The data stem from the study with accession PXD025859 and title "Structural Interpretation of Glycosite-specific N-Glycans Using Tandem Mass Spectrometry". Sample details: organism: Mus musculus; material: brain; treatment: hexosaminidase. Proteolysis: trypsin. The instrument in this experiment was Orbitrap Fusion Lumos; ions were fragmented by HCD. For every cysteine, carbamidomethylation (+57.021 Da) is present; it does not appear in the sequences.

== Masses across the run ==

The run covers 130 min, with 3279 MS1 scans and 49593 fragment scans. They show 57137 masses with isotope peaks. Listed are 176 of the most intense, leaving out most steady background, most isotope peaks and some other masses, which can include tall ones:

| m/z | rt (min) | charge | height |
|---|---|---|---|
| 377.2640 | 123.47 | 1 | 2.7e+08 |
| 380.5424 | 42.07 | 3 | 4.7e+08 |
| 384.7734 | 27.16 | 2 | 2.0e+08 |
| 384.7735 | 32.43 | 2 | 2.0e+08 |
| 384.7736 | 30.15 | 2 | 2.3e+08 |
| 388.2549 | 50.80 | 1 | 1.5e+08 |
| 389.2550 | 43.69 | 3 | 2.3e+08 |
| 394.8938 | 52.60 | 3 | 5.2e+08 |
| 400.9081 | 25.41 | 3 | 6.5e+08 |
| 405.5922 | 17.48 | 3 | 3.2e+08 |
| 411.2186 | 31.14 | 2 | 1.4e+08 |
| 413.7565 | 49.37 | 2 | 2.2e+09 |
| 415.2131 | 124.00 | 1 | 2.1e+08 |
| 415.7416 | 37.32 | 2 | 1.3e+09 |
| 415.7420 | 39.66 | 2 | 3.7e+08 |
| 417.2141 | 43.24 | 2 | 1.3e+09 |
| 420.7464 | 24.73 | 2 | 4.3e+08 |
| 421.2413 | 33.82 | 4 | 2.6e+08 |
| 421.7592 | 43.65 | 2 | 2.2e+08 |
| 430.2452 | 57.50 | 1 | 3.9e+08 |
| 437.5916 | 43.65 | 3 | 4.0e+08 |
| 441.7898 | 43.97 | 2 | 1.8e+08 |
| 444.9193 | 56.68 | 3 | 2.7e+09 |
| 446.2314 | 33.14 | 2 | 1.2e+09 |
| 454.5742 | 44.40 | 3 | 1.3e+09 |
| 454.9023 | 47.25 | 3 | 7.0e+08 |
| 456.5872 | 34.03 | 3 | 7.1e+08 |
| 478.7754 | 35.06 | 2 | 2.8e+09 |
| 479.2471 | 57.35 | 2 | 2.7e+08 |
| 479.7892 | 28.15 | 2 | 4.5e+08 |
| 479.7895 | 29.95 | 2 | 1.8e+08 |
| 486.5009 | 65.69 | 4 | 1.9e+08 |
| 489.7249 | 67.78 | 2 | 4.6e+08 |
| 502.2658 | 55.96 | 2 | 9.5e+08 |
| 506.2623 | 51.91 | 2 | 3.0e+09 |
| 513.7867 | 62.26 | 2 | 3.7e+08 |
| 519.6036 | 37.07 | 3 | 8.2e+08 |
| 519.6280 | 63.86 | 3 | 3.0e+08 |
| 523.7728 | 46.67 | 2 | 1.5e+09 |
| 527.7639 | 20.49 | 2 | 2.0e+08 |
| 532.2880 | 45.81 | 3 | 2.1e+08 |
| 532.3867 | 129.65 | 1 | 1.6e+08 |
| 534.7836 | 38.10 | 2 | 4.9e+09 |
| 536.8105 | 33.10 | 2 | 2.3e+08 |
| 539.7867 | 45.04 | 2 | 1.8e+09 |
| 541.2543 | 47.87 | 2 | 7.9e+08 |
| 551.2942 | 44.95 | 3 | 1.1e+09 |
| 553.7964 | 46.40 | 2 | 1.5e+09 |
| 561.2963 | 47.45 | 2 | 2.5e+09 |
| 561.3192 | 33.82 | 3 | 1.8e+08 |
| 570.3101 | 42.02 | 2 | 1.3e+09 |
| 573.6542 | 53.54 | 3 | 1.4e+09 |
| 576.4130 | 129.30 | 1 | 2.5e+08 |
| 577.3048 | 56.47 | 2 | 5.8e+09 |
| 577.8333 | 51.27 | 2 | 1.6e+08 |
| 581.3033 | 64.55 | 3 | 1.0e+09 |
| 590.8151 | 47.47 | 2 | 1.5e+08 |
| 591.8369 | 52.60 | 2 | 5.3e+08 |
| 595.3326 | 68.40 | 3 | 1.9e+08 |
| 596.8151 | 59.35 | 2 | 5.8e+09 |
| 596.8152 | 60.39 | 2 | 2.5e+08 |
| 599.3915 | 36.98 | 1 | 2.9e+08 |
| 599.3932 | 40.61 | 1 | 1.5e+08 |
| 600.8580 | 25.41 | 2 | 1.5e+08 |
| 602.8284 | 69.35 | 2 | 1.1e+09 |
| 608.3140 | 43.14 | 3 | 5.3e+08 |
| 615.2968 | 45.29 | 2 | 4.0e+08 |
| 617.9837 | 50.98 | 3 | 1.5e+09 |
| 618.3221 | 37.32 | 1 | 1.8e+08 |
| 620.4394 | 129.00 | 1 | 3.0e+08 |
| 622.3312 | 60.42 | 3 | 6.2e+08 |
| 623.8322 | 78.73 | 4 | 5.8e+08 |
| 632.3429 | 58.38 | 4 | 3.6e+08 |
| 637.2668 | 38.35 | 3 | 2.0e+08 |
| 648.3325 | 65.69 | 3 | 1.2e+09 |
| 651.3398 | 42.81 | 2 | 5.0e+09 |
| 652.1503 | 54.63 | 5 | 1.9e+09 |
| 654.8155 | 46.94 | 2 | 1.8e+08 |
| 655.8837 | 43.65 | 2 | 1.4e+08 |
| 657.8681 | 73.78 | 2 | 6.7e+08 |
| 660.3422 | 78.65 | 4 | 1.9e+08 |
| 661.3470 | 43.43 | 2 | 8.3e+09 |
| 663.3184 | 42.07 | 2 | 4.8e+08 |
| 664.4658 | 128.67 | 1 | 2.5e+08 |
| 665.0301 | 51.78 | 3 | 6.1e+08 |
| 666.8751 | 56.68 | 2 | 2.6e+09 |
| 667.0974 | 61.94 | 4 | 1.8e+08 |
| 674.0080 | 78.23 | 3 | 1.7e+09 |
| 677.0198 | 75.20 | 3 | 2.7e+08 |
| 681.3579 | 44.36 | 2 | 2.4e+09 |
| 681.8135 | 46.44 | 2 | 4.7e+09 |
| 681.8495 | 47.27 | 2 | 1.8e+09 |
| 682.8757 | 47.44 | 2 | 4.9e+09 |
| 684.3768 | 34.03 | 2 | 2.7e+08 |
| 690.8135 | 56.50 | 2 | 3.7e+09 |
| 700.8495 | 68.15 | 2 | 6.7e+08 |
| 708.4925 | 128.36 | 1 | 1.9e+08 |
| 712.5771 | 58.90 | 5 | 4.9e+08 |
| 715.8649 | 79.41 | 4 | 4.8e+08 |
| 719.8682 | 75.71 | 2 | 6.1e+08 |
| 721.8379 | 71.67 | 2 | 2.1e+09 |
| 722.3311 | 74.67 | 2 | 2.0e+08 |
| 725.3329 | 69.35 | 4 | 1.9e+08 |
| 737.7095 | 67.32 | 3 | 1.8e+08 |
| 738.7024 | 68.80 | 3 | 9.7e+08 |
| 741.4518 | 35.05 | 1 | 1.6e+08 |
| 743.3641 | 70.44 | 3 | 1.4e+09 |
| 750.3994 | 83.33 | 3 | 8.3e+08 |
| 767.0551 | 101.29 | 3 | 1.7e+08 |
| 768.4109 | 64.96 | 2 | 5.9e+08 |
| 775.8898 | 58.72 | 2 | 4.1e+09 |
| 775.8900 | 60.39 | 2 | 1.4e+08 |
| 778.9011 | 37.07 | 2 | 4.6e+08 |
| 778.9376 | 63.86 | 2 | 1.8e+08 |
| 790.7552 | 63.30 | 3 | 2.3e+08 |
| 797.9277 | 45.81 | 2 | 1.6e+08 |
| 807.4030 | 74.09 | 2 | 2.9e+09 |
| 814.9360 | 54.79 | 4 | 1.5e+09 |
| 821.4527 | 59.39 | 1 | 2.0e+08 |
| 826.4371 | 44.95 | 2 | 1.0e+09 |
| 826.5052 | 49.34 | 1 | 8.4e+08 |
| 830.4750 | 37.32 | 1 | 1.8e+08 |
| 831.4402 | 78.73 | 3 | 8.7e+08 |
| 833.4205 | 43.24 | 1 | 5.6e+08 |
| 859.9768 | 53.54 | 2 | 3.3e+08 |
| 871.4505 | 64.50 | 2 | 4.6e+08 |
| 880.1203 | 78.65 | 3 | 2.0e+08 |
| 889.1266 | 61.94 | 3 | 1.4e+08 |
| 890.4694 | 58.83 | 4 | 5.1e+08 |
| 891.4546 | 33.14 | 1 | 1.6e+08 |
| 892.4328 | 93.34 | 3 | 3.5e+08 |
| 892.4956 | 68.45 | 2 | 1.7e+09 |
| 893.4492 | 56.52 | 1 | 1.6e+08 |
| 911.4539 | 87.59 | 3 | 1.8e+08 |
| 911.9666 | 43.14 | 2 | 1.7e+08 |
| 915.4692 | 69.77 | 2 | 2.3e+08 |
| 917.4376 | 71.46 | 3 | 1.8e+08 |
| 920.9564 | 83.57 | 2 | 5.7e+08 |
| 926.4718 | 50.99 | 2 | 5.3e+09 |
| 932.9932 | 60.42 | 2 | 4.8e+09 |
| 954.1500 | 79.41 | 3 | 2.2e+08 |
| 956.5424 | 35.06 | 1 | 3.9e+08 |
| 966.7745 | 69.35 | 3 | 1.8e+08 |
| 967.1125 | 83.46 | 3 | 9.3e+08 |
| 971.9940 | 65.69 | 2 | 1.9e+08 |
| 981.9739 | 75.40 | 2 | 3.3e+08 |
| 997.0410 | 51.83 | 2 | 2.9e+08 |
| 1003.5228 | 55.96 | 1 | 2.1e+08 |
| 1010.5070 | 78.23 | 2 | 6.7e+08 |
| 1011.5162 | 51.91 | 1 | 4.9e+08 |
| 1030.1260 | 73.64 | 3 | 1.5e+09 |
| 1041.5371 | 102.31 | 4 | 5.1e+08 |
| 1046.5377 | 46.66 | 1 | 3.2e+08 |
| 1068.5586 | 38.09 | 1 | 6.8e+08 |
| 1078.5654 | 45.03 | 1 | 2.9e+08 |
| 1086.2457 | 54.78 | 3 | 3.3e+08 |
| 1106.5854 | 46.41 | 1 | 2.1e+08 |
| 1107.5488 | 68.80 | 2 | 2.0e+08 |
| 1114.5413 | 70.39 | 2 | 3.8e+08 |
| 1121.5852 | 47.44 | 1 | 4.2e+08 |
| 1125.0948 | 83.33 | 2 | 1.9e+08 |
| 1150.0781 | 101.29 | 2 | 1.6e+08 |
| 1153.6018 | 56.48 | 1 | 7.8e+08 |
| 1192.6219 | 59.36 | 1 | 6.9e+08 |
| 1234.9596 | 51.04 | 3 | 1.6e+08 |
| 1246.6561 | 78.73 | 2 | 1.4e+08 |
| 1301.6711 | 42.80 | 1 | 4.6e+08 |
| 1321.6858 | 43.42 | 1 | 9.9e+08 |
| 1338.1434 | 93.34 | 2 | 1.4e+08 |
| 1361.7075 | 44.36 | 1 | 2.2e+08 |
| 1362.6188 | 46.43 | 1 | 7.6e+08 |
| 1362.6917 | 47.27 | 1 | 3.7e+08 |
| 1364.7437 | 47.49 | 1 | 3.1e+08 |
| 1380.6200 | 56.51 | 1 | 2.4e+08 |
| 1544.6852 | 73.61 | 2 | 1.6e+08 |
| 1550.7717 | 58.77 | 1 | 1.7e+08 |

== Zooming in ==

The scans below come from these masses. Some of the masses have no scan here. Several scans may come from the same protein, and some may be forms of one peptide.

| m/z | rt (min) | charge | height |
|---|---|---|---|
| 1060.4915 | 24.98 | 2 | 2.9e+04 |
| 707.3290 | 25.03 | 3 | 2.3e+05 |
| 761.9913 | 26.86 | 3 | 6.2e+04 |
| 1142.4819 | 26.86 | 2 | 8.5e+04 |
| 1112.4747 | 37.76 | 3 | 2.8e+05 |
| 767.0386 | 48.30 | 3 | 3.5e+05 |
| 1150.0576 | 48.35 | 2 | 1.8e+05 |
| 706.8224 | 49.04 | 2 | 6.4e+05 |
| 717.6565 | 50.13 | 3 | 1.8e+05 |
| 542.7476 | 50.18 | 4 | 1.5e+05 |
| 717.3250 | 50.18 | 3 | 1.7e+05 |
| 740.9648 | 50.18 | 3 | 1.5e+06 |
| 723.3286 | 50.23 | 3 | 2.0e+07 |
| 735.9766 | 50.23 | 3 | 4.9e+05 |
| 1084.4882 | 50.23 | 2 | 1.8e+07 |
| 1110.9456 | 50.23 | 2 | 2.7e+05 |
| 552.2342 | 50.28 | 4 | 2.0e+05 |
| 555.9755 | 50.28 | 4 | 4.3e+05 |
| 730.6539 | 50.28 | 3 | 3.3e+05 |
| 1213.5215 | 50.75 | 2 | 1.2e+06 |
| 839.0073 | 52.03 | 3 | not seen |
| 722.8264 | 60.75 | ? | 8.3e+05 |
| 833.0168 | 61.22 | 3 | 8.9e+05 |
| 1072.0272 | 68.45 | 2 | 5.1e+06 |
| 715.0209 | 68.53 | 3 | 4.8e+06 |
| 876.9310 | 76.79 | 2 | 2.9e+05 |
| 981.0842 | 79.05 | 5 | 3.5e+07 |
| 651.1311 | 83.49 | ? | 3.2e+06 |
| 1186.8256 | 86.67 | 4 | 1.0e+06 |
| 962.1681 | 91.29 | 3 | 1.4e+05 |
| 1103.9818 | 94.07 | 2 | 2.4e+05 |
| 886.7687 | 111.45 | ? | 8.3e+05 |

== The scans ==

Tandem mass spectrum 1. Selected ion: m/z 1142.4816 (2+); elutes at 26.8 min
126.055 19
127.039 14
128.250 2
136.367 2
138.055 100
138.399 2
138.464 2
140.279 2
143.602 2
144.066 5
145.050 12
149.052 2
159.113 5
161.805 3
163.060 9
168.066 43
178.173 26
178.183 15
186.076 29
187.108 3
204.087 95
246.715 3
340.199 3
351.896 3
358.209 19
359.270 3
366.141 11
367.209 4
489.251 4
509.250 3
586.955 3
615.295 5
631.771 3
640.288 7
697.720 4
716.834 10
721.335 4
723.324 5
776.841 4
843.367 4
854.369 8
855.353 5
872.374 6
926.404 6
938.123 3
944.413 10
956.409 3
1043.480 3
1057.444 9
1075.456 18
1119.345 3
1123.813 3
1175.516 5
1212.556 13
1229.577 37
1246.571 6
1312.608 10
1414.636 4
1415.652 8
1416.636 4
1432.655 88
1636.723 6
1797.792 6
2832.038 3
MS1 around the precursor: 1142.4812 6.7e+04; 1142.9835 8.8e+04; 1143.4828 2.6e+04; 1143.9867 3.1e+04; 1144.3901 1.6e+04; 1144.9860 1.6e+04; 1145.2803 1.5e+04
Fragment ions: 358.209 y3 +PNK; 489.251 y4 +M; 721.335 y6 +MT; 1043.480 y9 +AHN; 187.108 b2 +SV; 509.250 b5 +AHN; 640.288 b6 +M; 872.374 b8 +TM; 340.199 y3-H2O; 723.324 b7-H2O; 854.369 b8-H2O; 855.353 b8-NH3; 159.113 a2; 138.055 HexNAc fragment oxonium; 144.066 HexNAc fragment oxonium; 168.066 HexNAc-2H2O oxonium; 186.076 HexNAc-H2O oxonium; 204.087 HexNAc oxonium; 366.141 HexHexNAc oxonium; 615.295 Y0(2+); 716.834 Y1(2+); 1229.577 Y0; 1432.655 Y1; 1797.792 Y3
Candidate: SVAHN(+1054.37)MTMPNK (confidence 0.90)
From: Gamma-aminobutyric acid receptor subunit alpha-1 (Gabra1, P62812) (or a close relative)

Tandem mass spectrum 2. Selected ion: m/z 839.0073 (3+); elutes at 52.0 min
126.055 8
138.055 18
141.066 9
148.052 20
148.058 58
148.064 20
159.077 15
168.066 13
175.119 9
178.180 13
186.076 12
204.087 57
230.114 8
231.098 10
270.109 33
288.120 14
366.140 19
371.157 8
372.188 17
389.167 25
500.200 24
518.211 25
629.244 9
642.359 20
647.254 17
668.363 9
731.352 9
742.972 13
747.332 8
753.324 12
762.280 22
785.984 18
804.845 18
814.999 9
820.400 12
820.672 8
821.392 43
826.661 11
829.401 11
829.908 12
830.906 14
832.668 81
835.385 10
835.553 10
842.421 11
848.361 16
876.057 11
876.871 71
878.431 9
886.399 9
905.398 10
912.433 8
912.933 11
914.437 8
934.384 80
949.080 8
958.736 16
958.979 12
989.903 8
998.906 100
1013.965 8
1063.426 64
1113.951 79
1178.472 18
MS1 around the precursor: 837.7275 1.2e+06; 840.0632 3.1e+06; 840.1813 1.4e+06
Fragment ions: 175.119 y1 +R; 642.359 y5; 747.332 y12(2+); 804.845 y13(2+) +D; 848.361 y14(2+) +S; 876.871 y15(2+) +G; 934.384 y16(2+) +N(+0.98); 998.906 y17(2+) +E; 1063.426 y18(2+) +E; 1113.951 y19(2+) +T; 742.972 y19(3+); 1178.472 y20(2+) +E; 785.984 y20(3+); 814.999 y21(3+) +S; 159.077 b2 +AS; 288.120 b3 +E; 389.167 b4 +T; 518.211 b5 +E; 647.254 b6 +E; 762.280 b7 +N(+0.98); 989.903 y17-H2O(2+); 141.066 b2-H2O; 270.109 b3-H2O; 371.157 b4-H2O; 500.200 b5-H2O; 629.244 b6-H2O; 832.668 p-H2O(3+); 231.098 int(ET)
Candidate: ASETEEN(+0.98)GSDSFMHSM(+15.99)DPQLER picked at isotope +1 (confidence 0.90)
From: Dynamin-1 (Dnm1, P39053)

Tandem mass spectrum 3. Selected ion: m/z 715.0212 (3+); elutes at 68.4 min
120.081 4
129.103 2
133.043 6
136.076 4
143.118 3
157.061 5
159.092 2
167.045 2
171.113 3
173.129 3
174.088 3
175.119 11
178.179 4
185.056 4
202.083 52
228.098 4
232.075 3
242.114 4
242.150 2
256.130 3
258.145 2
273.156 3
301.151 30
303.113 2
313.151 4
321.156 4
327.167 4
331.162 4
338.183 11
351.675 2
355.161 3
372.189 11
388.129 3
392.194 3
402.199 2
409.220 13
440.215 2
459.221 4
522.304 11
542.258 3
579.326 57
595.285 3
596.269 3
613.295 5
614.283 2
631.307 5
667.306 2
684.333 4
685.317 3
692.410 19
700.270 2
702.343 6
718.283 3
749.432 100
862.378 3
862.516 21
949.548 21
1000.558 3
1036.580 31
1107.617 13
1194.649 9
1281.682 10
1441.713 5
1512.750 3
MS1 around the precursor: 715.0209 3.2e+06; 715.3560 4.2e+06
Fragment ions: 175.119 y1 +R; 338.183 y2 +Y; 409.220 y3 +A; 522.304 y4 +L; 579.326 y5 +G; 692.410 y6 +L; 749.432 y7 +G; 862.516 y8 +L; 949.548 y9 +S; 1036.580 y10 +S; 1107.617 y11 +A; 1194.649 y12 +S; 1281.682 y13 +S; 1441.713 y14 +C; 1512.750 y15 +A; 202.083 b2 +SN; 301.151 b3 +V; 372.189 b4 +A; 459.221 b5 +S; 631.307 b7 +TA; 702.343 b8 +A; 862.378 b9 +C; 321.156 y2-NH3; 392.194 y3-NH3; 185.056 b2-NH3; 355.161 b4-NH3; 542.258 b6-H2O; 613.295 b7-H2O; 614.283 b7-NH3; 684.333 b8-H2O; 685.317 b8-NH3; 174.088 a2; 273.156 a3; 143.118 int(VA-CO); 171.113 int(VA); 232.075 int(AC); 242.150 int(GLA); 258.145 int(VAS); 303.113 int(AAC); 331.162 int(ASTA); 133.043 C(cam) immonium; 136.076 Y immonium
Candidate: SNVASTAACSSASSLGLGLAYR (confidence 0.99)
From: Alpha-internexin (Ina, P46660)

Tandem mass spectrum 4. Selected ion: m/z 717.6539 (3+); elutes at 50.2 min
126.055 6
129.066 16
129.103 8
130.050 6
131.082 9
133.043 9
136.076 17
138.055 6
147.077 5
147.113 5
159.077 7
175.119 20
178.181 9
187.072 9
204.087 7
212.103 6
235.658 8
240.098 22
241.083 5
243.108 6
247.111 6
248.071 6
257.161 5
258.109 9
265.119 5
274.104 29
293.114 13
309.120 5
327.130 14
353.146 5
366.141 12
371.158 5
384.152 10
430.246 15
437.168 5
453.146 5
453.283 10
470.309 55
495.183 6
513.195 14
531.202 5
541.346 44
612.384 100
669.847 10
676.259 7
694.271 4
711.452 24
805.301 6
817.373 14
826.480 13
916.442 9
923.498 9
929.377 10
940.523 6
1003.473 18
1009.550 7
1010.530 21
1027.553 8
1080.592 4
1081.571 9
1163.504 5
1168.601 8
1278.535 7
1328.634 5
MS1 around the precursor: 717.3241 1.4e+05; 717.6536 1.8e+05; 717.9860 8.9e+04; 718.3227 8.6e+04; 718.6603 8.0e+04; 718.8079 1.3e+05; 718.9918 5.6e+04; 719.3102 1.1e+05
Fragment ions: nothing assigned
Candidate: no reliable match

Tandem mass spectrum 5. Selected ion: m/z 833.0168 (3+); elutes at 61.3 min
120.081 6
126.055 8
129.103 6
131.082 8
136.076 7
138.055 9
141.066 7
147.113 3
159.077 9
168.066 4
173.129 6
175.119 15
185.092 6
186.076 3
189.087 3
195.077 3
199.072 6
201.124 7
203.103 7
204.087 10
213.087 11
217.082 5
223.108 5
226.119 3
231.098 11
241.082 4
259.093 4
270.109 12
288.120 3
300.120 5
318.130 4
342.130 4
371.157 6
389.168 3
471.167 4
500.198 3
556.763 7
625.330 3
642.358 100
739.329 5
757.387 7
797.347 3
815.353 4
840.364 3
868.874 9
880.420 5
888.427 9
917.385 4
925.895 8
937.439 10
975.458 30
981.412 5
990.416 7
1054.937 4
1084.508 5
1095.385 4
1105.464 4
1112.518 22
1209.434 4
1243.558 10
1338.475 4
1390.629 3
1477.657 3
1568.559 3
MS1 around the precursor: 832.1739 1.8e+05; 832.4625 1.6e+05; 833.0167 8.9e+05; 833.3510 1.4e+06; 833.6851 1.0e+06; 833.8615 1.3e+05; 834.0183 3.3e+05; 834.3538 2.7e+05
Fragment ions: 175.119 y1 +R; 642.358 y5; 757.387 y6 +D; 888.427 y7 +M; 975.458 y8 +S; 1112.518 y9 +H; 556.763 y9(2+); 1243.558 y10 +M; 1390.629 y11 +F; 1477.657 y12 +S; 739.329 y12(2+); 840.364 y14(2+) +SD; 868.874 y15(2+) +G; 925.895 y16(2+) +N; 990.416 y17(2+) +E; 1054.937 y18(2+) +E; 1105.464 y19(2+) +T; 159.077 b2 +AS; 288.120 b3 +E; 389.168 b4 +T; 625.330 y5-NH3; 917.385 y16-NH3(2+); 981.412 y17-H2O(2+); 141.066 b2-H2O; 270.109 b3-H2O; 371.157 b4-H2O; 500.198 b5-H2O; 131.082 a2; 185.092 int(DP-CO); 189.087 int(SE-CO); 199.072 int(SE-H2O); 203.103 int(ET-CO); 213.087 int(DP); 217.082 int(SE); 226.119 int(PQ); 231.098 int(ET); 241.082 int(EE-H2O); 259.093 int(EE); 300.120 int(SET-H2O); 318.130 int(SET); 471.167 int(HSMD); 120.081 F immonium
Candidate: ASETEENGSDSFMHSMDPQLER (confidence 0.99)
From: Dynamin-1 (Dnm1, P39053)

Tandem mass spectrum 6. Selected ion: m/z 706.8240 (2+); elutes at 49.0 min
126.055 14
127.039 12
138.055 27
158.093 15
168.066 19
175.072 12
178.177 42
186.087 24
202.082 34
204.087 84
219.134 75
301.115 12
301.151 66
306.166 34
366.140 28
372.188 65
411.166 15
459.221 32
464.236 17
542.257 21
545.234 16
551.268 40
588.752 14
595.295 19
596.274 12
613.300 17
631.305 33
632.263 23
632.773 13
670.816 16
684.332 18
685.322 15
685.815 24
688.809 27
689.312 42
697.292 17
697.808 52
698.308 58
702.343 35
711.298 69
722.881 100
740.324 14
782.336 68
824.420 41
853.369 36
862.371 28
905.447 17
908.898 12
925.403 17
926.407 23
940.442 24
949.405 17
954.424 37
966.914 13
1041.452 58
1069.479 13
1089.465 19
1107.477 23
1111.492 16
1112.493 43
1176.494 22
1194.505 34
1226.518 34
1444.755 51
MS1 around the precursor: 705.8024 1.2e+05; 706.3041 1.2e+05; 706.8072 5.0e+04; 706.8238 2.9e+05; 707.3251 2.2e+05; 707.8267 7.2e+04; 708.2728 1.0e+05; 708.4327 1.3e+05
Relative to scan 3, the neutral mass is about 730.41 Da lighter. The peaks in common include that scan's b2, b3, b4, b5, b7, b8 and b9. Moved by the same mass: that scan's y9 to 219.134 (y2 here), y10 to 306.166 (y3 here), y12 to 464.236 (y5 here), y13 to 551.268 (y6 here), y14 to 711.298 (y7 here).
Fragment ions: 219.134 y2 +SL; 306.166 y3 +S; 464.236 y5 +SA; 551.268 y6 +S; 711.298 y7 +C; 782.336 y8 +A; 853.369 y9 +A; 954.424 y10 +T; 1041.452 y11 +S; 1112.493 y12 +A; 202.082 b2 +SN; 301.151 b3 +V; 372.188 b4 +A; 459.221 b5 +S; 631.305 b7 +TA; 702.343 b8 +A; 862.371 b9 +C; 949.405 b10 +S; 1107.477 b12 +SA; 1194.505 b13 +S; 542.257 b6-H2O; 613.300 b7-H2O; 684.332 b8-H2O; 685.322 b8-NH3; 1089.465 b12-H2O; 1176.494 b13-H2O; 697.808 p-H2O(2+); 698.308 p-NH3(2+); 175.072 int(SS)
Candidate: SNVASTAACSSASSL (confidence 0.99)
From: Alpha-internexin (Ina, P46660)

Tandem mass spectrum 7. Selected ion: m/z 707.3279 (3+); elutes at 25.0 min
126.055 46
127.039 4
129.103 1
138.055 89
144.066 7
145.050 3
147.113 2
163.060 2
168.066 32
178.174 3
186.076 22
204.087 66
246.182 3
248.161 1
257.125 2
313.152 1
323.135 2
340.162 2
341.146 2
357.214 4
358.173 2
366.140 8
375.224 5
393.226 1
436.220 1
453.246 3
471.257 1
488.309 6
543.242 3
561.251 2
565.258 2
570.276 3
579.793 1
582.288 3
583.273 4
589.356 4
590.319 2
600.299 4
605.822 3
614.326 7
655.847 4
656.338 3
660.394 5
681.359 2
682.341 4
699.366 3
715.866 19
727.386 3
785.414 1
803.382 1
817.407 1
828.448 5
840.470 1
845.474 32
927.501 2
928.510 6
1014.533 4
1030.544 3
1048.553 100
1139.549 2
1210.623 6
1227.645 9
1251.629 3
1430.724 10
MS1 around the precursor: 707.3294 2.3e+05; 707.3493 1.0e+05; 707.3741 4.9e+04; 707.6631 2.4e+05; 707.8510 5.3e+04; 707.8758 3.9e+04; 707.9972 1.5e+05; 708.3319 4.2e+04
Fragment ions: 727.386 y6; 840.470 y7 +L; 927.501 y8 +S; 1014.533 y9 +S; 138.055 HexNAc fragment oxonium; 144.066 HexNAc fragment oxonium; 168.066 HexNAc-2H2O oxonium; 186.076 HexNAc-H2O oxonium; 204.087 HexNAc oxonium; 366.140 HexHexNAc oxonium; 614.326 Y0(2+); 715.866 Y1(2+); 817.407 Y2(2+); 1227.645 Y0; 1430.724 Y1
Candidate: VN(+892.32)SSLHSQISR (confidence 0.90)
From: Laminin subunit gamma-1 (Lamc1, P02468)

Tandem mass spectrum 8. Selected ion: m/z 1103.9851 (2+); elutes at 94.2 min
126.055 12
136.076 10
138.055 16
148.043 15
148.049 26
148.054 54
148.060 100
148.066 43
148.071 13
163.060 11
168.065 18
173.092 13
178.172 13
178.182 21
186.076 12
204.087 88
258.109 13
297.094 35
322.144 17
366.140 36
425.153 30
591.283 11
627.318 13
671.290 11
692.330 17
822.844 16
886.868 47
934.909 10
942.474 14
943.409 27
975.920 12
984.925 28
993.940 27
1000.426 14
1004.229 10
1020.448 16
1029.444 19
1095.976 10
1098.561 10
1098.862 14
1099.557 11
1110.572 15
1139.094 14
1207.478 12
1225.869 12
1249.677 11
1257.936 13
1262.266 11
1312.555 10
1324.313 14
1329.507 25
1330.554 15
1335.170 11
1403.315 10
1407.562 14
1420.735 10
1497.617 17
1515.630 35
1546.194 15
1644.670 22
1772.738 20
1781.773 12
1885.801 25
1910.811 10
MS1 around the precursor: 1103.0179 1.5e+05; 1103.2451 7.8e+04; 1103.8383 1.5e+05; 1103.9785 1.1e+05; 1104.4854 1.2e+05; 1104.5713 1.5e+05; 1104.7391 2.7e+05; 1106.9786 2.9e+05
Fragment ions: 322.144 y3 +TAM; 692.330 y6 +EQI; 1329.507 b10; 1515.630 b12 +SV; 1644.670 b13 +E; 822.844 b13(2+); 1772.738 b14 +Q; 886.868 b14(2+); 1885.801 b15 +I; 943.409 b15(2+); 993.940 b16(2+) +T; 1029.444 b17(2+) +A; 1497.617 b12-H2O; 934.909 b15-NH3(2+); 984.925 b16-H2O(2+); 1020.448 b17-H2O(2+); 136.076 Y immonium
Candidate: VMYMDEEHFFSVEQITAM (confidence 0.80); anything else (confidence 0.20)
From: Heat shock protein 105 kDa (Hsph1, Q61699), if the peptide is right

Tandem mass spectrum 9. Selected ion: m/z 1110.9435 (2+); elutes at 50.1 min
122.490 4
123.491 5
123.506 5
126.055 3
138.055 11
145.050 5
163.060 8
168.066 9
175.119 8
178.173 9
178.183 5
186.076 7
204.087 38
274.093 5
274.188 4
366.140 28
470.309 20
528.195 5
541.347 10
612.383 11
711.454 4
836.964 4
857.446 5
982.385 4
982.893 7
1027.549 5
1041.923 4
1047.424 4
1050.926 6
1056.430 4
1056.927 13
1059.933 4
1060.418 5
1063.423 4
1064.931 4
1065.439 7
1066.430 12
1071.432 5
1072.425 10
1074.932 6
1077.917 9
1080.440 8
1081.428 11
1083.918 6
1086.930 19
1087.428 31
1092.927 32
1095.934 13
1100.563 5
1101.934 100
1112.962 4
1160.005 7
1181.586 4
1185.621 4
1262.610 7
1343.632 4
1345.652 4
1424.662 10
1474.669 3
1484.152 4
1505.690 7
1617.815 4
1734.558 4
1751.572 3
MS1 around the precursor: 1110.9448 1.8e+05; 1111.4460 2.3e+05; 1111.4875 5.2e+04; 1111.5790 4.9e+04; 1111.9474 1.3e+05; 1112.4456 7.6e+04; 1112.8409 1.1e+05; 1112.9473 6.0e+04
Fragment ions: 175.119 y1 +R; 274.188 y2 +V; 470.309 y4 +PV; 541.347 y5 +A; 612.383 y6 +A; 711.454 y7 +V; 1027.549 y10 +SND; 1185.621 y12 +SA; 1345.652 y13 +C; 1751.572 b16; 1734.558 b16-NH3; 1101.934 p-H2O(2+)
Candidate: EQSGEYECSASNDVAAPVVR, carrying an iron(III) ion in place of three protons (+52.911 Da) at an undetermined site (confidence 0.90)
From: Neurotrimin (Ntm, Q99PJ0)

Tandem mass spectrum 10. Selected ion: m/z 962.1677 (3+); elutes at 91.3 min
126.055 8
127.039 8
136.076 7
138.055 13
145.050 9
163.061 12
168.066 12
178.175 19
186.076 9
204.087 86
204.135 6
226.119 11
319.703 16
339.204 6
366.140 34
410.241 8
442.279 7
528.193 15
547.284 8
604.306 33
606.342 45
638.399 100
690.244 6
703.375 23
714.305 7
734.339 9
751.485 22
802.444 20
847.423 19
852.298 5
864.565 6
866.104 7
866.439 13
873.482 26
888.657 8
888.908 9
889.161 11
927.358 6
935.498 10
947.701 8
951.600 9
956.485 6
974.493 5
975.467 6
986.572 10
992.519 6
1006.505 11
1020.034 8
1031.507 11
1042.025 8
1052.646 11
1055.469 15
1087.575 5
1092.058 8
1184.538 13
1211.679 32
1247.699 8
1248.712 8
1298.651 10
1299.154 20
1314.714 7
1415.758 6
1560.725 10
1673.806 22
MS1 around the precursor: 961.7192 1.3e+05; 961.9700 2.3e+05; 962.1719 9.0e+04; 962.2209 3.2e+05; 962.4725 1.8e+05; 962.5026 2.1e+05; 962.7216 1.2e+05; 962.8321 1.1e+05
Fragment ions: 204.135 y2 +GK; 547.284 y6; 604.306 y7 +G; 703.375 y8 +V; 802.444 y9 +V; 873.482 y10 +A; 986.572 y11 +I; 1211.679 y13 +PQ; 606.342 y13(2+); 734.339 b7; 847.423 b8 +I; 1560.725 b15; 1673.806 b16 +L; 956.485 p-NH3(3+); 339.204 int(LPQ); 410.241 int(PQIA)
Candidate: LQ(+0.98)DAFSAIGQNADLDLPQIAVVGGQSAGK (confidence 0.80); anything else (confidence 0.20)
From: Dynamin-1 (Dnm1, P39053), if the peptide is right

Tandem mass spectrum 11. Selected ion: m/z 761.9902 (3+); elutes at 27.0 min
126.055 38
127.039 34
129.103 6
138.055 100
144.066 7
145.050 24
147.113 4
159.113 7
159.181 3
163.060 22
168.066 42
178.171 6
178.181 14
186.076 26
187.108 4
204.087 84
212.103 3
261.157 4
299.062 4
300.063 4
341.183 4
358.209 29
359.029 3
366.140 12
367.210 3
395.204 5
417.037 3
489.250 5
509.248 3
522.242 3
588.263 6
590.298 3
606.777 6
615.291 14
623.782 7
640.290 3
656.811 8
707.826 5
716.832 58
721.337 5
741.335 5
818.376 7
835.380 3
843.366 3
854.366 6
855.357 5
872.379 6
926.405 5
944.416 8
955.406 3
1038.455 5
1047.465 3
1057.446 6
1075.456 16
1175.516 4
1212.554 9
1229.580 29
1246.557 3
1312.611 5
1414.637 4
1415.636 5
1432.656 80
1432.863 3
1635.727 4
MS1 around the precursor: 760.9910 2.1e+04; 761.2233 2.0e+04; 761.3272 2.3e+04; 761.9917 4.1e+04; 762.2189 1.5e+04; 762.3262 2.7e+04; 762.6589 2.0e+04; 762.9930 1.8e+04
Fragment ions: 147.113 y1 +K; 261.157 y2 +N; 358.209 y3 +P; 489.250 y4 +M; 590.298 y5 +T; 721.337 y6 +M; 835.380 y7 +N; 522.242 y9(2+) +AH; 187.108 b2 +SV; 395.204 b4 +AH; 509.248 b5 +N; 640.290 b6 +M; 741.335 b7 +T; 872.379 b8 +M; 129.103 y1-H2O; 341.183 y3-NH3; 955.406 y8-NH3; 854.366 b8-H2O; 855.357 b8-NH3; 159.113 a2; 367.210 a4; 138.055 HexNAc fragment oxonium; 144.066 HexNAc fragment oxonium; 168.066 HexNAc-2H2O oxonium; 186.076 HexNAc-H2O oxonium; 204.087 HexNAc oxonium; 366.140 HexHexNAc oxonium; 615.291 Y0(2+); 716.832 Y1(2+); 818.376 Y2(2+); 1229.580 Y0; 1432.656 Y1; 1635.727 Y2; 212.103 int(PN)
Candidate: SVAHN(+1054.37)MTMPNK (confidence 0.90)
From: Gamma-aminobutyric acid receptor subunit alpha-1 (Gabra1, P62812) (or a close relative)

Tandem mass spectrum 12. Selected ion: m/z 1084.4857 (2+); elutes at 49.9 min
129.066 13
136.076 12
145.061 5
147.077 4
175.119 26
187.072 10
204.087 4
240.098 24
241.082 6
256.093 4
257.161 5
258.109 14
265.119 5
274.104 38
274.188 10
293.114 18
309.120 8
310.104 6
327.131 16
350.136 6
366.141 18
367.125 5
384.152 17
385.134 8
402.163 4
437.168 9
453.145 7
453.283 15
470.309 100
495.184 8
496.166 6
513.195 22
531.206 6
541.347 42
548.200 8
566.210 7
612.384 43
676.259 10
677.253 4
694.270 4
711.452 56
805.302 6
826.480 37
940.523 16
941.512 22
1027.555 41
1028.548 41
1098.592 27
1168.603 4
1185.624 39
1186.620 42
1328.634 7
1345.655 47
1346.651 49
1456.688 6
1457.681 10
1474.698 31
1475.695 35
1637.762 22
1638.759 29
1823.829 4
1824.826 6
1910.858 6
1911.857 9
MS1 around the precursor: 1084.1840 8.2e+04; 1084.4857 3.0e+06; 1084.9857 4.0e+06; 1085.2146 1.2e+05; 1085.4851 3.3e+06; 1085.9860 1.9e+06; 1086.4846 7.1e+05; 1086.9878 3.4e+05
Compared with scan 9, this peptide measures about 52.92 Da lighter. The peaks in common include that scan's y2, y4, y5, y6, y7, y10, y12 and y13.
Fragment ions: 175.119 y1 +R; 274.188 y2 +V; 470.309 y4 +PV; 541.347 y5 +A; 612.384 y6 +A; 711.452 y7 +V; 826.480 y8 +D; 940.523 y9 +N; 1027.555 y10 +S; 1098.592 y11 +A; 1185.624 y12 +S; 1345.655 y13 +C; 1474.698 y14 +E; 1637.762 y15 +Y; 1823.829 y17 +GE; 1910.858 y18 +S; 258.109 b2 +EQ; 402.163 b4 +SG; 531.206 b5 +E; 694.270 b6 +Y; 257.161 y2-NH3; 453.283 y4-NH3; 1168.603 y12-NH3; 1328.634 y13-NH3; 1456.688 y14-H2O; 1457.681 y14-NH3; 240.098 b2-H2O; 241.082 b2-NH3; 327.131 b3-H2O; 384.152 b4-H2O; 385.134 b4-NH3; 513.195 b5-H2O; 676.259 b6-H2O; 805.302 b7-H2O; 145.061 int(SG); 187.072 int(GE); 256.093 int(SGE-H2O); 265.119 int(EY-CO); 274.104 int(SGE); 293.114 int(EY); 350.136 int(GEY); 437.168 int(SGEY); 453.145 int(YEC); 136.076 Y immonium; 1186.620 y12 13C; 1346.651 y13 13C; 1475.695 y14 13C; 1638.759 y15 13C; 1824.826 y17 13C; 1911.857 y18 13C
Candidate: EQSGEYECSASNDVAAPVVR (confidence 0.99)
From: Neurotrimin (Ntm, Q99PJ0)

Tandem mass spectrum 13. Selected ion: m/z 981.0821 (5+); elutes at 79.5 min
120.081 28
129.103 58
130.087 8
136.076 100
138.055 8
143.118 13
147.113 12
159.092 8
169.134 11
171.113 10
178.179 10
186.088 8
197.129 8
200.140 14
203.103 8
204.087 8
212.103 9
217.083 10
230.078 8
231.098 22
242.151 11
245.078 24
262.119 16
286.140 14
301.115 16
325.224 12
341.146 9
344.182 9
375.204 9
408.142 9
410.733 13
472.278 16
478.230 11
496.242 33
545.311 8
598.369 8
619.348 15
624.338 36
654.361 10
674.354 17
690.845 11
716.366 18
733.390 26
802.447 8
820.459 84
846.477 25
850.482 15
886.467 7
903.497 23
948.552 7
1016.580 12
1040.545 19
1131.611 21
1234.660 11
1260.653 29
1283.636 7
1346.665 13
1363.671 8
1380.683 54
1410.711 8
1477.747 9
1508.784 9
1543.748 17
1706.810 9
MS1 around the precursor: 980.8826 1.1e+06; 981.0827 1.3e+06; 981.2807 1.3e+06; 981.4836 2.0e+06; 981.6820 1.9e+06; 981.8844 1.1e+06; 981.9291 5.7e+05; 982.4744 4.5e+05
Fragment ions: nothing assigned
Candidate: no reliable match

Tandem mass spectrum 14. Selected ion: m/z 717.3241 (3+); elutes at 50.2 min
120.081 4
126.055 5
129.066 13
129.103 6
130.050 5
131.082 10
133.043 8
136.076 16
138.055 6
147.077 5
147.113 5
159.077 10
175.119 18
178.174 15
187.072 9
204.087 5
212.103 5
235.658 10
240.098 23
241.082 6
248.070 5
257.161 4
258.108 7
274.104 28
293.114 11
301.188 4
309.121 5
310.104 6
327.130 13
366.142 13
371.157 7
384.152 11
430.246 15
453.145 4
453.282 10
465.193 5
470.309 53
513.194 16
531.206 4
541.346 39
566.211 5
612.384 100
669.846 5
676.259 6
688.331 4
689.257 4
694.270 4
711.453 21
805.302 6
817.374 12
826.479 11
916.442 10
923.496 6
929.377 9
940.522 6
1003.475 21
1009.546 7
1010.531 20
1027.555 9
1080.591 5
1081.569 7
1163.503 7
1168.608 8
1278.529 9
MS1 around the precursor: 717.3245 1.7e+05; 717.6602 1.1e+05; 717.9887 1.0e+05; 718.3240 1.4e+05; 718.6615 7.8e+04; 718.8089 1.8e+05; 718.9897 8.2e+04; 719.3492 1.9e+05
Fragment ions: nothing assigned
Candidate: unassigned

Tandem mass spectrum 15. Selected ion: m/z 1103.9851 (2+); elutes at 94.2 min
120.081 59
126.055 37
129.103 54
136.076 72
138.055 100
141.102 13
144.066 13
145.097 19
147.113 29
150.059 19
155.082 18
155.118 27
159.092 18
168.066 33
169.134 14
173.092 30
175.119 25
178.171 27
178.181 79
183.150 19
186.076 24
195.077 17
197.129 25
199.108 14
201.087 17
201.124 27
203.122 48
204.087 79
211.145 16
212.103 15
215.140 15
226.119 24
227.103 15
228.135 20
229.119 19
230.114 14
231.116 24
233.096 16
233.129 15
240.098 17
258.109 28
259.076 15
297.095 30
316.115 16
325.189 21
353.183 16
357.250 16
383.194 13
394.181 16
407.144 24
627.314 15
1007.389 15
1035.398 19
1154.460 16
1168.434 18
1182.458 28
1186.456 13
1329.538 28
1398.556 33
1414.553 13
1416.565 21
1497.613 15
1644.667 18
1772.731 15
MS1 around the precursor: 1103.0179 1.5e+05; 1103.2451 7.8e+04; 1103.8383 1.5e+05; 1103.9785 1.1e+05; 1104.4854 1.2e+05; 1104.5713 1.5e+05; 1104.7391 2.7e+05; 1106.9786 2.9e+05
Fragment ions: 150.059 y1 +M; 231.116 b2 +VM; 394.181 b3 +Y; 1035.398 b8; 1182.458 b9 +F; 1329.538 b10 +F; 1416.565 b11 +S; 1644.667 b13 +VE; 1772.731 b14 +Q; 1398.556 b11-H2O; 1497.613 b12-H2O; 203.122 a2; 1154.460 a9; 120.081 F immonium; 136.076 Y immonium
Candidate: VMYMDEEHFFSVEQITAM (confidence 0.99)
From: Heat shock protein 105 kDa (Hsph1, Q61699)

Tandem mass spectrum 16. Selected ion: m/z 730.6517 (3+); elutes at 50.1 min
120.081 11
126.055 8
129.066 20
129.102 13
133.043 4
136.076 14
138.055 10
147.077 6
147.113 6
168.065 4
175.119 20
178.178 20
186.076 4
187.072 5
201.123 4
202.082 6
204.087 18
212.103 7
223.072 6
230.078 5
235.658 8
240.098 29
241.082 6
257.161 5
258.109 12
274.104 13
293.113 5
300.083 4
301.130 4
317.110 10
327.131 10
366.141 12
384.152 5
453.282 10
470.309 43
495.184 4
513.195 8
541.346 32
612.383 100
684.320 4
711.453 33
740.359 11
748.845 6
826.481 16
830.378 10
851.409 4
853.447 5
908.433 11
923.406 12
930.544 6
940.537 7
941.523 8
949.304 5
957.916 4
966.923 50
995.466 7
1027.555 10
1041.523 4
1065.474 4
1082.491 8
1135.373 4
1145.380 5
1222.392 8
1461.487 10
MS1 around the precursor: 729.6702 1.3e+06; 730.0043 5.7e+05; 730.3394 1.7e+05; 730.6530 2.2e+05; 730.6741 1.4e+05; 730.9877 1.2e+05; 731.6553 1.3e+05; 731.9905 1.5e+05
Against scan 12, this peptide measures about 21.98 Da heavier. Shared peaks include that scan's b2, y1, y4, y5, y6, y7, y8 and y10.
Fragment ions: 175.119 y1 +R; 470.309 y4 +PVV; 235.658 y4(2+); 541.346 y5 +A; 612.383 y6 +A; 711.453 y7 +V; 826.481 y8 +D; 1027.555 y10 +SN; 748.845 y14(2+); 830.378 y15(2+) +Y; 923.406 y17(2+) +GE; 966.923 y18(2+) +S; 258.109 b2 +EQ; 257.161 y2-NH3; 453.282 y4-NH3; 957.916 y18-H2O(2+); 240.098 b2-H2O; 241.082 b2-NH3; 327.131 b3-H2O; 384.152 b4-H2O; 513.195 b5-H2O; 1145.380 b10-H2O; 1461.487 b13-H2O; 187.072 int(GE); 202.082 int(SN); 230.078 int(ND); 274.104 int(SGE); 293.113 int(EY); 317.110 int(SND); 133.043 C(cam) immonium; 136.076 Y immonium
Candidate: EQSGEYECSASNDVAAPVVR + a sodium ion in place of a proton (+21.982 Da) (site open) (confidence 0.90)
From: Neurotrimin (Ntm, Q99PJ0)

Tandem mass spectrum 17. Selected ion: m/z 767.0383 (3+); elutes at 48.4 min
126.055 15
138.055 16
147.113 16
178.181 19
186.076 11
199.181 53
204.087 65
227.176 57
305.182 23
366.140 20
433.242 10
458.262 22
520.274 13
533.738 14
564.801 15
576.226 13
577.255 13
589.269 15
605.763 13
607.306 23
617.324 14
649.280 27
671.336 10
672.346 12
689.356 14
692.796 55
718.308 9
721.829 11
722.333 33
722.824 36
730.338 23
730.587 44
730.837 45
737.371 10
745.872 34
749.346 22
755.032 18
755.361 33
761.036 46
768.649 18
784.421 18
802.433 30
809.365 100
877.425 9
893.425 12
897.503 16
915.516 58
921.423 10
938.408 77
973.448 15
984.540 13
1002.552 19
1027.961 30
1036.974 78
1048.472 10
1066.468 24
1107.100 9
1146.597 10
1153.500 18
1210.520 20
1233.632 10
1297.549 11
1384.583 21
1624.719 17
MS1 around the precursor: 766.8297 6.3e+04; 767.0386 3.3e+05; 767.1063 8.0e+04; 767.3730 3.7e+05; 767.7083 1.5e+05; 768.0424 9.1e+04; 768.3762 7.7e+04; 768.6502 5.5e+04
Fragment ions: 147.113 y1 +K; 305.182 y3 +SA; 433.242 y4 +Q; 520.274 y5 +S; 607.306 y6 +S; 722.333 y7 +D; 809.365 y8 +S; 938.408 y9 +E; 1066.468 y10 +Q; 533.738 y10(2+); 1153.500 y11 +S; 577.255 y11(2+); 1210.520 y12 +G; 605.763 y12(2+); 1297.549 y13 +S; 649.280 y13(2+); 1384.583 y14 +S; 692.796 y14(2+); 921.423 y19(2+); 1036.974 y22(2+) +SGS; 227.176 b2 +II; 458.262 b5 +SGS; 802.433 b9; 915.516 b10 +L; 1002.552 b11 +S; 1146.597 b13 +SG; 1233.632 b14 +S; 1027.961 y22-H2O(2+); 671.336 b8-H2O; 784.421 b9-H2O; 897.503 b10-H2O; 984.540 b11-H2O; 199.181 a2; 761.036 p-H2O(3+)
Candidate: IISGSSGSLLSSGSQESDSSQSAK (confidence 0.99)
From: FERM domain-containing protein 4A (Frmd4a, Q8BIE6)

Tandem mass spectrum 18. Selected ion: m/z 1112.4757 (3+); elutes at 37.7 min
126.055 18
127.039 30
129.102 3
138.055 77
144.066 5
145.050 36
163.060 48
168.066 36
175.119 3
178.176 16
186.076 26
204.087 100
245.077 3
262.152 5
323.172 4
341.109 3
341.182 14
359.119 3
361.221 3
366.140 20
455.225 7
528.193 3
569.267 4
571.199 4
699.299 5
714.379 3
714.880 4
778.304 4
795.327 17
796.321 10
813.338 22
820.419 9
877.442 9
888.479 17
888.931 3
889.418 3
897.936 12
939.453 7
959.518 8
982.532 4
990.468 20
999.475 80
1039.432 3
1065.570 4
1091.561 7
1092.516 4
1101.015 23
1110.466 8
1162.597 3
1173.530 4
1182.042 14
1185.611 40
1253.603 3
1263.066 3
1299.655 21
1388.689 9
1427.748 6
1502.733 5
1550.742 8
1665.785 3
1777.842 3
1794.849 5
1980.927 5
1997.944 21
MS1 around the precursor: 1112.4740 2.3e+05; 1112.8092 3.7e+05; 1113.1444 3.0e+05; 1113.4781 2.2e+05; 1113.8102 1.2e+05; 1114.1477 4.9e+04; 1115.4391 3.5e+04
Fragment ions: 175.119 y1 +R; 262.152 y2 +S; 361.221 y3 +V; 982.532 y9; 245.077 b2 +ED; 359.119 b3 +N; 571.199 b5 +PD; 699.299 b6 +K; 813.338 b7 +N; 1039.432 b9 +PE; 1110.466 b10 +A; 341.109 b3-H2O; 795.327 b7-H2O; 138.055 HexNAc fragment oxonium; 144.066 HexNAc fragment oxonium; 168.066 HexNAc-2H2O oxonium; 186.076 HexNAc-H2O oxonium; 204.087 HexNAc oxonium; 366.140 HexHexNAc oxonium; 528.193 Hex2HexNAc oxonium; 897.936 Y0(2+); 999.475 Y1(2+); 1101.015 Y2(2+); 1182.042 Y3(2+); 1263.066 Y4(2+); 1794.849 Y0; 1997.944 Y1; 341.182 int(PDK); 455.225 int(NPDK)
Candidate: EDNPDKNPEAPLN(+1540.53)VSR (confidence 0.90)
From: Semaphorin-7A (Sema7a, Q9QUR8)

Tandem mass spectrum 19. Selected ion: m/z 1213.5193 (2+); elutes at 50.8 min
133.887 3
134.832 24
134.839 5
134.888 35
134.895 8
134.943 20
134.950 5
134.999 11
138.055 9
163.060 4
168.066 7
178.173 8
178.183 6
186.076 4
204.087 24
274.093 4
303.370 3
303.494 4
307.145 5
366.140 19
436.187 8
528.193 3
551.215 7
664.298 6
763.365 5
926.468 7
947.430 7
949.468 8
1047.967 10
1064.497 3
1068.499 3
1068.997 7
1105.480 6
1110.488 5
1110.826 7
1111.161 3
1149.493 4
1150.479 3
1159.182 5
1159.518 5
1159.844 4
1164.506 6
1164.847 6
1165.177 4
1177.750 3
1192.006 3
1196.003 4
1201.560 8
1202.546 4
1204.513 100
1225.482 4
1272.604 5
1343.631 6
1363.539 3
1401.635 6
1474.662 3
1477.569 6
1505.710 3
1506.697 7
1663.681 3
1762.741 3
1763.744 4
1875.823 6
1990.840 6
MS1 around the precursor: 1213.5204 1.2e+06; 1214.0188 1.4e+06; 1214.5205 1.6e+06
Fragment ions: 307.145 y2 +CK; 664.298 y6; 1506.697 y13; 1762.741 b15; 1204.513 p-H2O(2+); 1763.744 b15 13C
Candidate: AFSHTESCTPEQLNCGDGKCK (confidence 0.60); anything else (confidence 0.40)
From: Suppressor of tumorigenicity 14 protein homolog (LOC418421, A0A8V0XH91, Gallus gallus), if the peptide is right

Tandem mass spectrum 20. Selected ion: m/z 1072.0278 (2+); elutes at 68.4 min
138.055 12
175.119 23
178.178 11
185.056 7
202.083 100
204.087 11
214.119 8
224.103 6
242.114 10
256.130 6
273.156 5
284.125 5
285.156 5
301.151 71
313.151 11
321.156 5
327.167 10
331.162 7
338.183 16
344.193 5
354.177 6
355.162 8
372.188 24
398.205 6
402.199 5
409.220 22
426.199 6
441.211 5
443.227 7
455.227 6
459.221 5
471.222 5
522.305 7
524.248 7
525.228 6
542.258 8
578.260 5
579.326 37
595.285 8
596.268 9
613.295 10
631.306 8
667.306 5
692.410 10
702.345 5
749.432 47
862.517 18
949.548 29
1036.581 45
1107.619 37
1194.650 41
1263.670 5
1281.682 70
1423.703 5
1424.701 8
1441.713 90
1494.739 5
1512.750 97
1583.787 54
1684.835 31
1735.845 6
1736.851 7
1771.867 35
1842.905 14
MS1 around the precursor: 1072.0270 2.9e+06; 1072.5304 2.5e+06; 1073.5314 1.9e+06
Same neutral mass as scan 3, in a different charge state and at about the same time. Recurring here: that scan's y8, y9, y10, y11, y12, y13, y14 and y15.
Fragment ions: 175.119 y1 +R; 338.183 y2 +Y; 409.220 y3 +A; 522.305 y4 +L; 579.326 y5 +G; 692.410 y6 +L; 749.432 y7 +G; 862.517 y8 +L; 949.548 y9 +S; 1036.581 y10 +S; 1107.619 y11 +A; 1194.650 y12 +S; 1281.682 y13 +S; 1441.713 y14 +C; 1512.750 y15 +A; 1583.787 y16 +A; 1684.835 y17 +T; 1771.867 y18 +S; 1842.905 y19 +A; 202.083 b2 +SN; 301.151 b3 +V; 372.188 b4 +A; 459.221 b5 +S; 631.306 b7 +TA; 702.345 b8 +A; 321.156 y2-NH3; 1263.670 y13-H2O; 1423.703 y14-H2O; 1494.739 y15-H2O; 185.056 b2-NH3; 284.125 b3-NH3; 354.177 b4-H2O; 355.162 b4-NH3; 441.211 b5-H2O; 542.258 b6-H2O; 613.295 b7-H2O; 273.156 a3; 344.193 a4; 214.119 int(NV); 285.156 int(NVA); 331.162 int(ASTA); 1424.701 y14-H2O 13C
Candidate: SNVASTAACSSASSLGLGLAYR (confidence 0.99)
From: Alpha-internexin (Ina, P46660)

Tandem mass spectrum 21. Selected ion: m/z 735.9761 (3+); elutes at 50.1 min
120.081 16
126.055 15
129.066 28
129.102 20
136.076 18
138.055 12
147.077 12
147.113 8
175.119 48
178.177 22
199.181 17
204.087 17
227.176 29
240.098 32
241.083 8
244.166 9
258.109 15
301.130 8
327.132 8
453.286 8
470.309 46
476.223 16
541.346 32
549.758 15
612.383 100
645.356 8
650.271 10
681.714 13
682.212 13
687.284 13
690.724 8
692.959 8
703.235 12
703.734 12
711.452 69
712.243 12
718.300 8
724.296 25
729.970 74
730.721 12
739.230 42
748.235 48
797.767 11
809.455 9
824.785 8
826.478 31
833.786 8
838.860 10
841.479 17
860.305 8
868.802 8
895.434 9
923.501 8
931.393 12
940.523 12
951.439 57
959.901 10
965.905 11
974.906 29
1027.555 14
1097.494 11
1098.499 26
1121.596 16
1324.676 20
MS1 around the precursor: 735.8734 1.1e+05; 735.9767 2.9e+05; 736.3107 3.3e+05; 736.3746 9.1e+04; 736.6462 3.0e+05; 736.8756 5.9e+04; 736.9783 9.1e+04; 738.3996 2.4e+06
Against scan 12, this peptide measures about 37.95 Da heavier. Recurring here: that scan's y1, y4, y5, y6, y7, y8, y9 and y10.
Fragment ions: 175.119 y1 +R; 470.309 y4 +PVV; 541.346 y5 +A; 612.383 y6 +A; 711.452 y7 +V; 826.478 y8 +D; 940.523 y9 +N; 1027.555 y10 +S; 931.393 y17(2+); 974.906 y18(2+) +S; 650.271 y18(3+); 692.959 y19(3+) +Q; 258.109 b2 +EQ; 453.286 y4-NH3; 809.455 y8-NH3; 923.501 y9-NH3; 965.905 y18-H2O(2+); 240.098 b2-H2O; 241.083 b2-NH3; 327.132 b3-H2O; 729.970 p-H2O(3+); 136.076 Y immonium
Candidate: EQSGEYECSASNDVAAPVVR with a calcium ion in place of two protons (+37.947 Da) (unlocalised) (confidence 0.90)
From: Neurotrimin (Ntm, Q99PJ0)

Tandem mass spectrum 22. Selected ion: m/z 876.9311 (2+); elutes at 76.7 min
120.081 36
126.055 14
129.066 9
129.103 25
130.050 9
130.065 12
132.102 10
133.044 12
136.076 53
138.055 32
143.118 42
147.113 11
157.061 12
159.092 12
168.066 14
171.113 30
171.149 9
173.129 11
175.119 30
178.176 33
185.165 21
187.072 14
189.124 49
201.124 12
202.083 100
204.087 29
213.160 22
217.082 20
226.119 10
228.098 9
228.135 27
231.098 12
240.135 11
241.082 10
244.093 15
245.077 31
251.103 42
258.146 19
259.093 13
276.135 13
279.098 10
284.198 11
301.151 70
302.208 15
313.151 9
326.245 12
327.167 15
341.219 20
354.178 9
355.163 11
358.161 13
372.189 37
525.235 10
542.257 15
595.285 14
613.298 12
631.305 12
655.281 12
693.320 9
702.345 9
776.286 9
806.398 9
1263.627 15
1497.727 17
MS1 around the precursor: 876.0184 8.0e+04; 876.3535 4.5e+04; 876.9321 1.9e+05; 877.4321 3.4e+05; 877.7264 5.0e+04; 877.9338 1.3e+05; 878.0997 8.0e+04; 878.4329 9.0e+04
Compared with scan 6, the neutral mass is about 340.21 Da heavier. Recurring here: that scan's b2, b3, b4, b7 and b8.
Fragment ions: 132.102 y1 +L; 189.124 y2 +G; 302.208 y3 +L; 202.083 b2 +SN; 301.151 b3 +V; 372.189 b4 +A; 631.305 b7 +STA; 702.345 b8 +A; 171.113 y2-H2O; 284.198 y3-H2O; 341.219 y4-H2O; 354.178 b4-H2O; 355.163 b4-NH3; 542.257 b6-H2O; 613.298 b7-H2O; 228.135 int(GLG); 240.135 int(VAS-H2O); 258.146 int(VAS); 133.044 C(cam) immonium
Candidate: SNVASTAACSSASSLGLGL (confidence 0.90)
From: Alpha-internexin (Ina, P46660)

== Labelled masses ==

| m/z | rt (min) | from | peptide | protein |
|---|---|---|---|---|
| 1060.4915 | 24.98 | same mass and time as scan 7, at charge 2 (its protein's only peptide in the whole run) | VN(+892.32)SSLHSQISR | Lamc1 (rests on one peptide) |
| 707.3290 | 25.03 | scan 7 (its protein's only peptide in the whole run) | VN(+892.32)SSLHSQISR | Lamc1 (rests on one peptide) |
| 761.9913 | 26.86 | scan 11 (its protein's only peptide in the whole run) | SVAHN(+1054.37)MTMPNK | Gabra1 (or a close relative) (rests on one peptide) |
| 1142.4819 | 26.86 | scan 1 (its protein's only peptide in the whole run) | SVAHN(+1054.37)MTMPNK | Gabra1 (or a close relative) (rests on one peptide) |
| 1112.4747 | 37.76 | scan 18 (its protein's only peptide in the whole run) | EDNPDKNPEAPLN(+1540.53)VSR | Sema7a (rests on one peptide) |
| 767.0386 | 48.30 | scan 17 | IISGSSGSLLSSGSQESDSSQSAK | Frmd4a |
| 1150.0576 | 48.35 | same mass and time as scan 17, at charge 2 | IISGSSGSLLSSGSQESDSSQSAK | Frmd4a |
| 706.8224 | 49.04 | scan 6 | SNVASTAACSSASSL | Ina |
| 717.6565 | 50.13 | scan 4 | not assigned | - |
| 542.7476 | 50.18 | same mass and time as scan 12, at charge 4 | EQSGEYECSASNDVAAPVVR | Ntm |
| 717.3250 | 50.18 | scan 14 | not assigned | - |
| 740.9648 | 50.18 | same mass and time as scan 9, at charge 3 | EQSGEYECSASNDVAAPVVR with an iron(III) ion in place of three protons (+52.911 Da) (unlocalised) | Ntm |
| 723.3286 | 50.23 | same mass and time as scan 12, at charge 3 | EQSGEYECSASNDVAAPVVR | Ntm |
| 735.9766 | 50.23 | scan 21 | EQSGEYECSASNDVAAPVVR with a calcium ion in place of two protons (+37.947 Da) (unlocalised) | Ntm |
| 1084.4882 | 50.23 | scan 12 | EQSGEYECSASNDVAAPVVR | Ntm |
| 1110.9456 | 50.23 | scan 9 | EQSGEYECSASNDVAAPVVR and an iron(III) ion in place of three protons (+52.911 Da), position not fixed by the fragments | Ntm |
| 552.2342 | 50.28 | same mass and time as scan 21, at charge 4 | EQSGEYECSASNDVAAPVVR with a calcium ion in place of two protons (+37.947 Da); the site is not settled | Ntm |
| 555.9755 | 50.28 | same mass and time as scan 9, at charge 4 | EQSGEYECSASNDVAAPVVR, carrying an iron(III) ion in place of three protons (+52.911 Da) at an undetermined site | Ntm |
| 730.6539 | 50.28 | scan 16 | EQSGEYECSASNDVAAPVVR, carrying a sodium ion in place of a proton (+21.982 Da) at an undetermined site | Ntm |
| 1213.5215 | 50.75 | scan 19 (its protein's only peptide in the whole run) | AFSHTESCTPEQLNCGDGKCK (uncertain) | Suppressor of tumorigenicity 14 protein homolog (A0A8V0XH91), if the peptide is right (rests on one peptide) |
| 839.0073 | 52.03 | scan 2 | ASETEEN(+0.98)GSDSFMHSM(+15.99)DPQLER picked at isotope +1 | Dnm1 |
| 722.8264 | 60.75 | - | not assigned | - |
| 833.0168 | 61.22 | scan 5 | ASETEENGSDSFMHSMDPQLER | Dnm1 |
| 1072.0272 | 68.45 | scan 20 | SNVASTAACSSASSLGLGLAYR | Ina |
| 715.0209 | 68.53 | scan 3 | SNVASTAACSSASSLGLGLAYR | Ina |
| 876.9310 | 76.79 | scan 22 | SNVASTAACSSASSLGLGL | Ina |
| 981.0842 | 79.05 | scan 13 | not assigned | - |
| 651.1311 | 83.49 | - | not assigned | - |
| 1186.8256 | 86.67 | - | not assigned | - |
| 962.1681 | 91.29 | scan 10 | LQ(+0.98)DAFSAIGQNADLDLPQIAVVGGQSAGK (uncertain) | Dnm1, if the peptide is right |
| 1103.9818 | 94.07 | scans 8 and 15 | VMYMDEEHFFSVEQITAM | Hsph1 |
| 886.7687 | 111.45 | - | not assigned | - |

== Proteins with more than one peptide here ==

- Scans 3, 6, 20 and 22: 3 peptides of Alpha-internexin (Ina, P46660). These scans cover residues 46-67 of its 501 residues.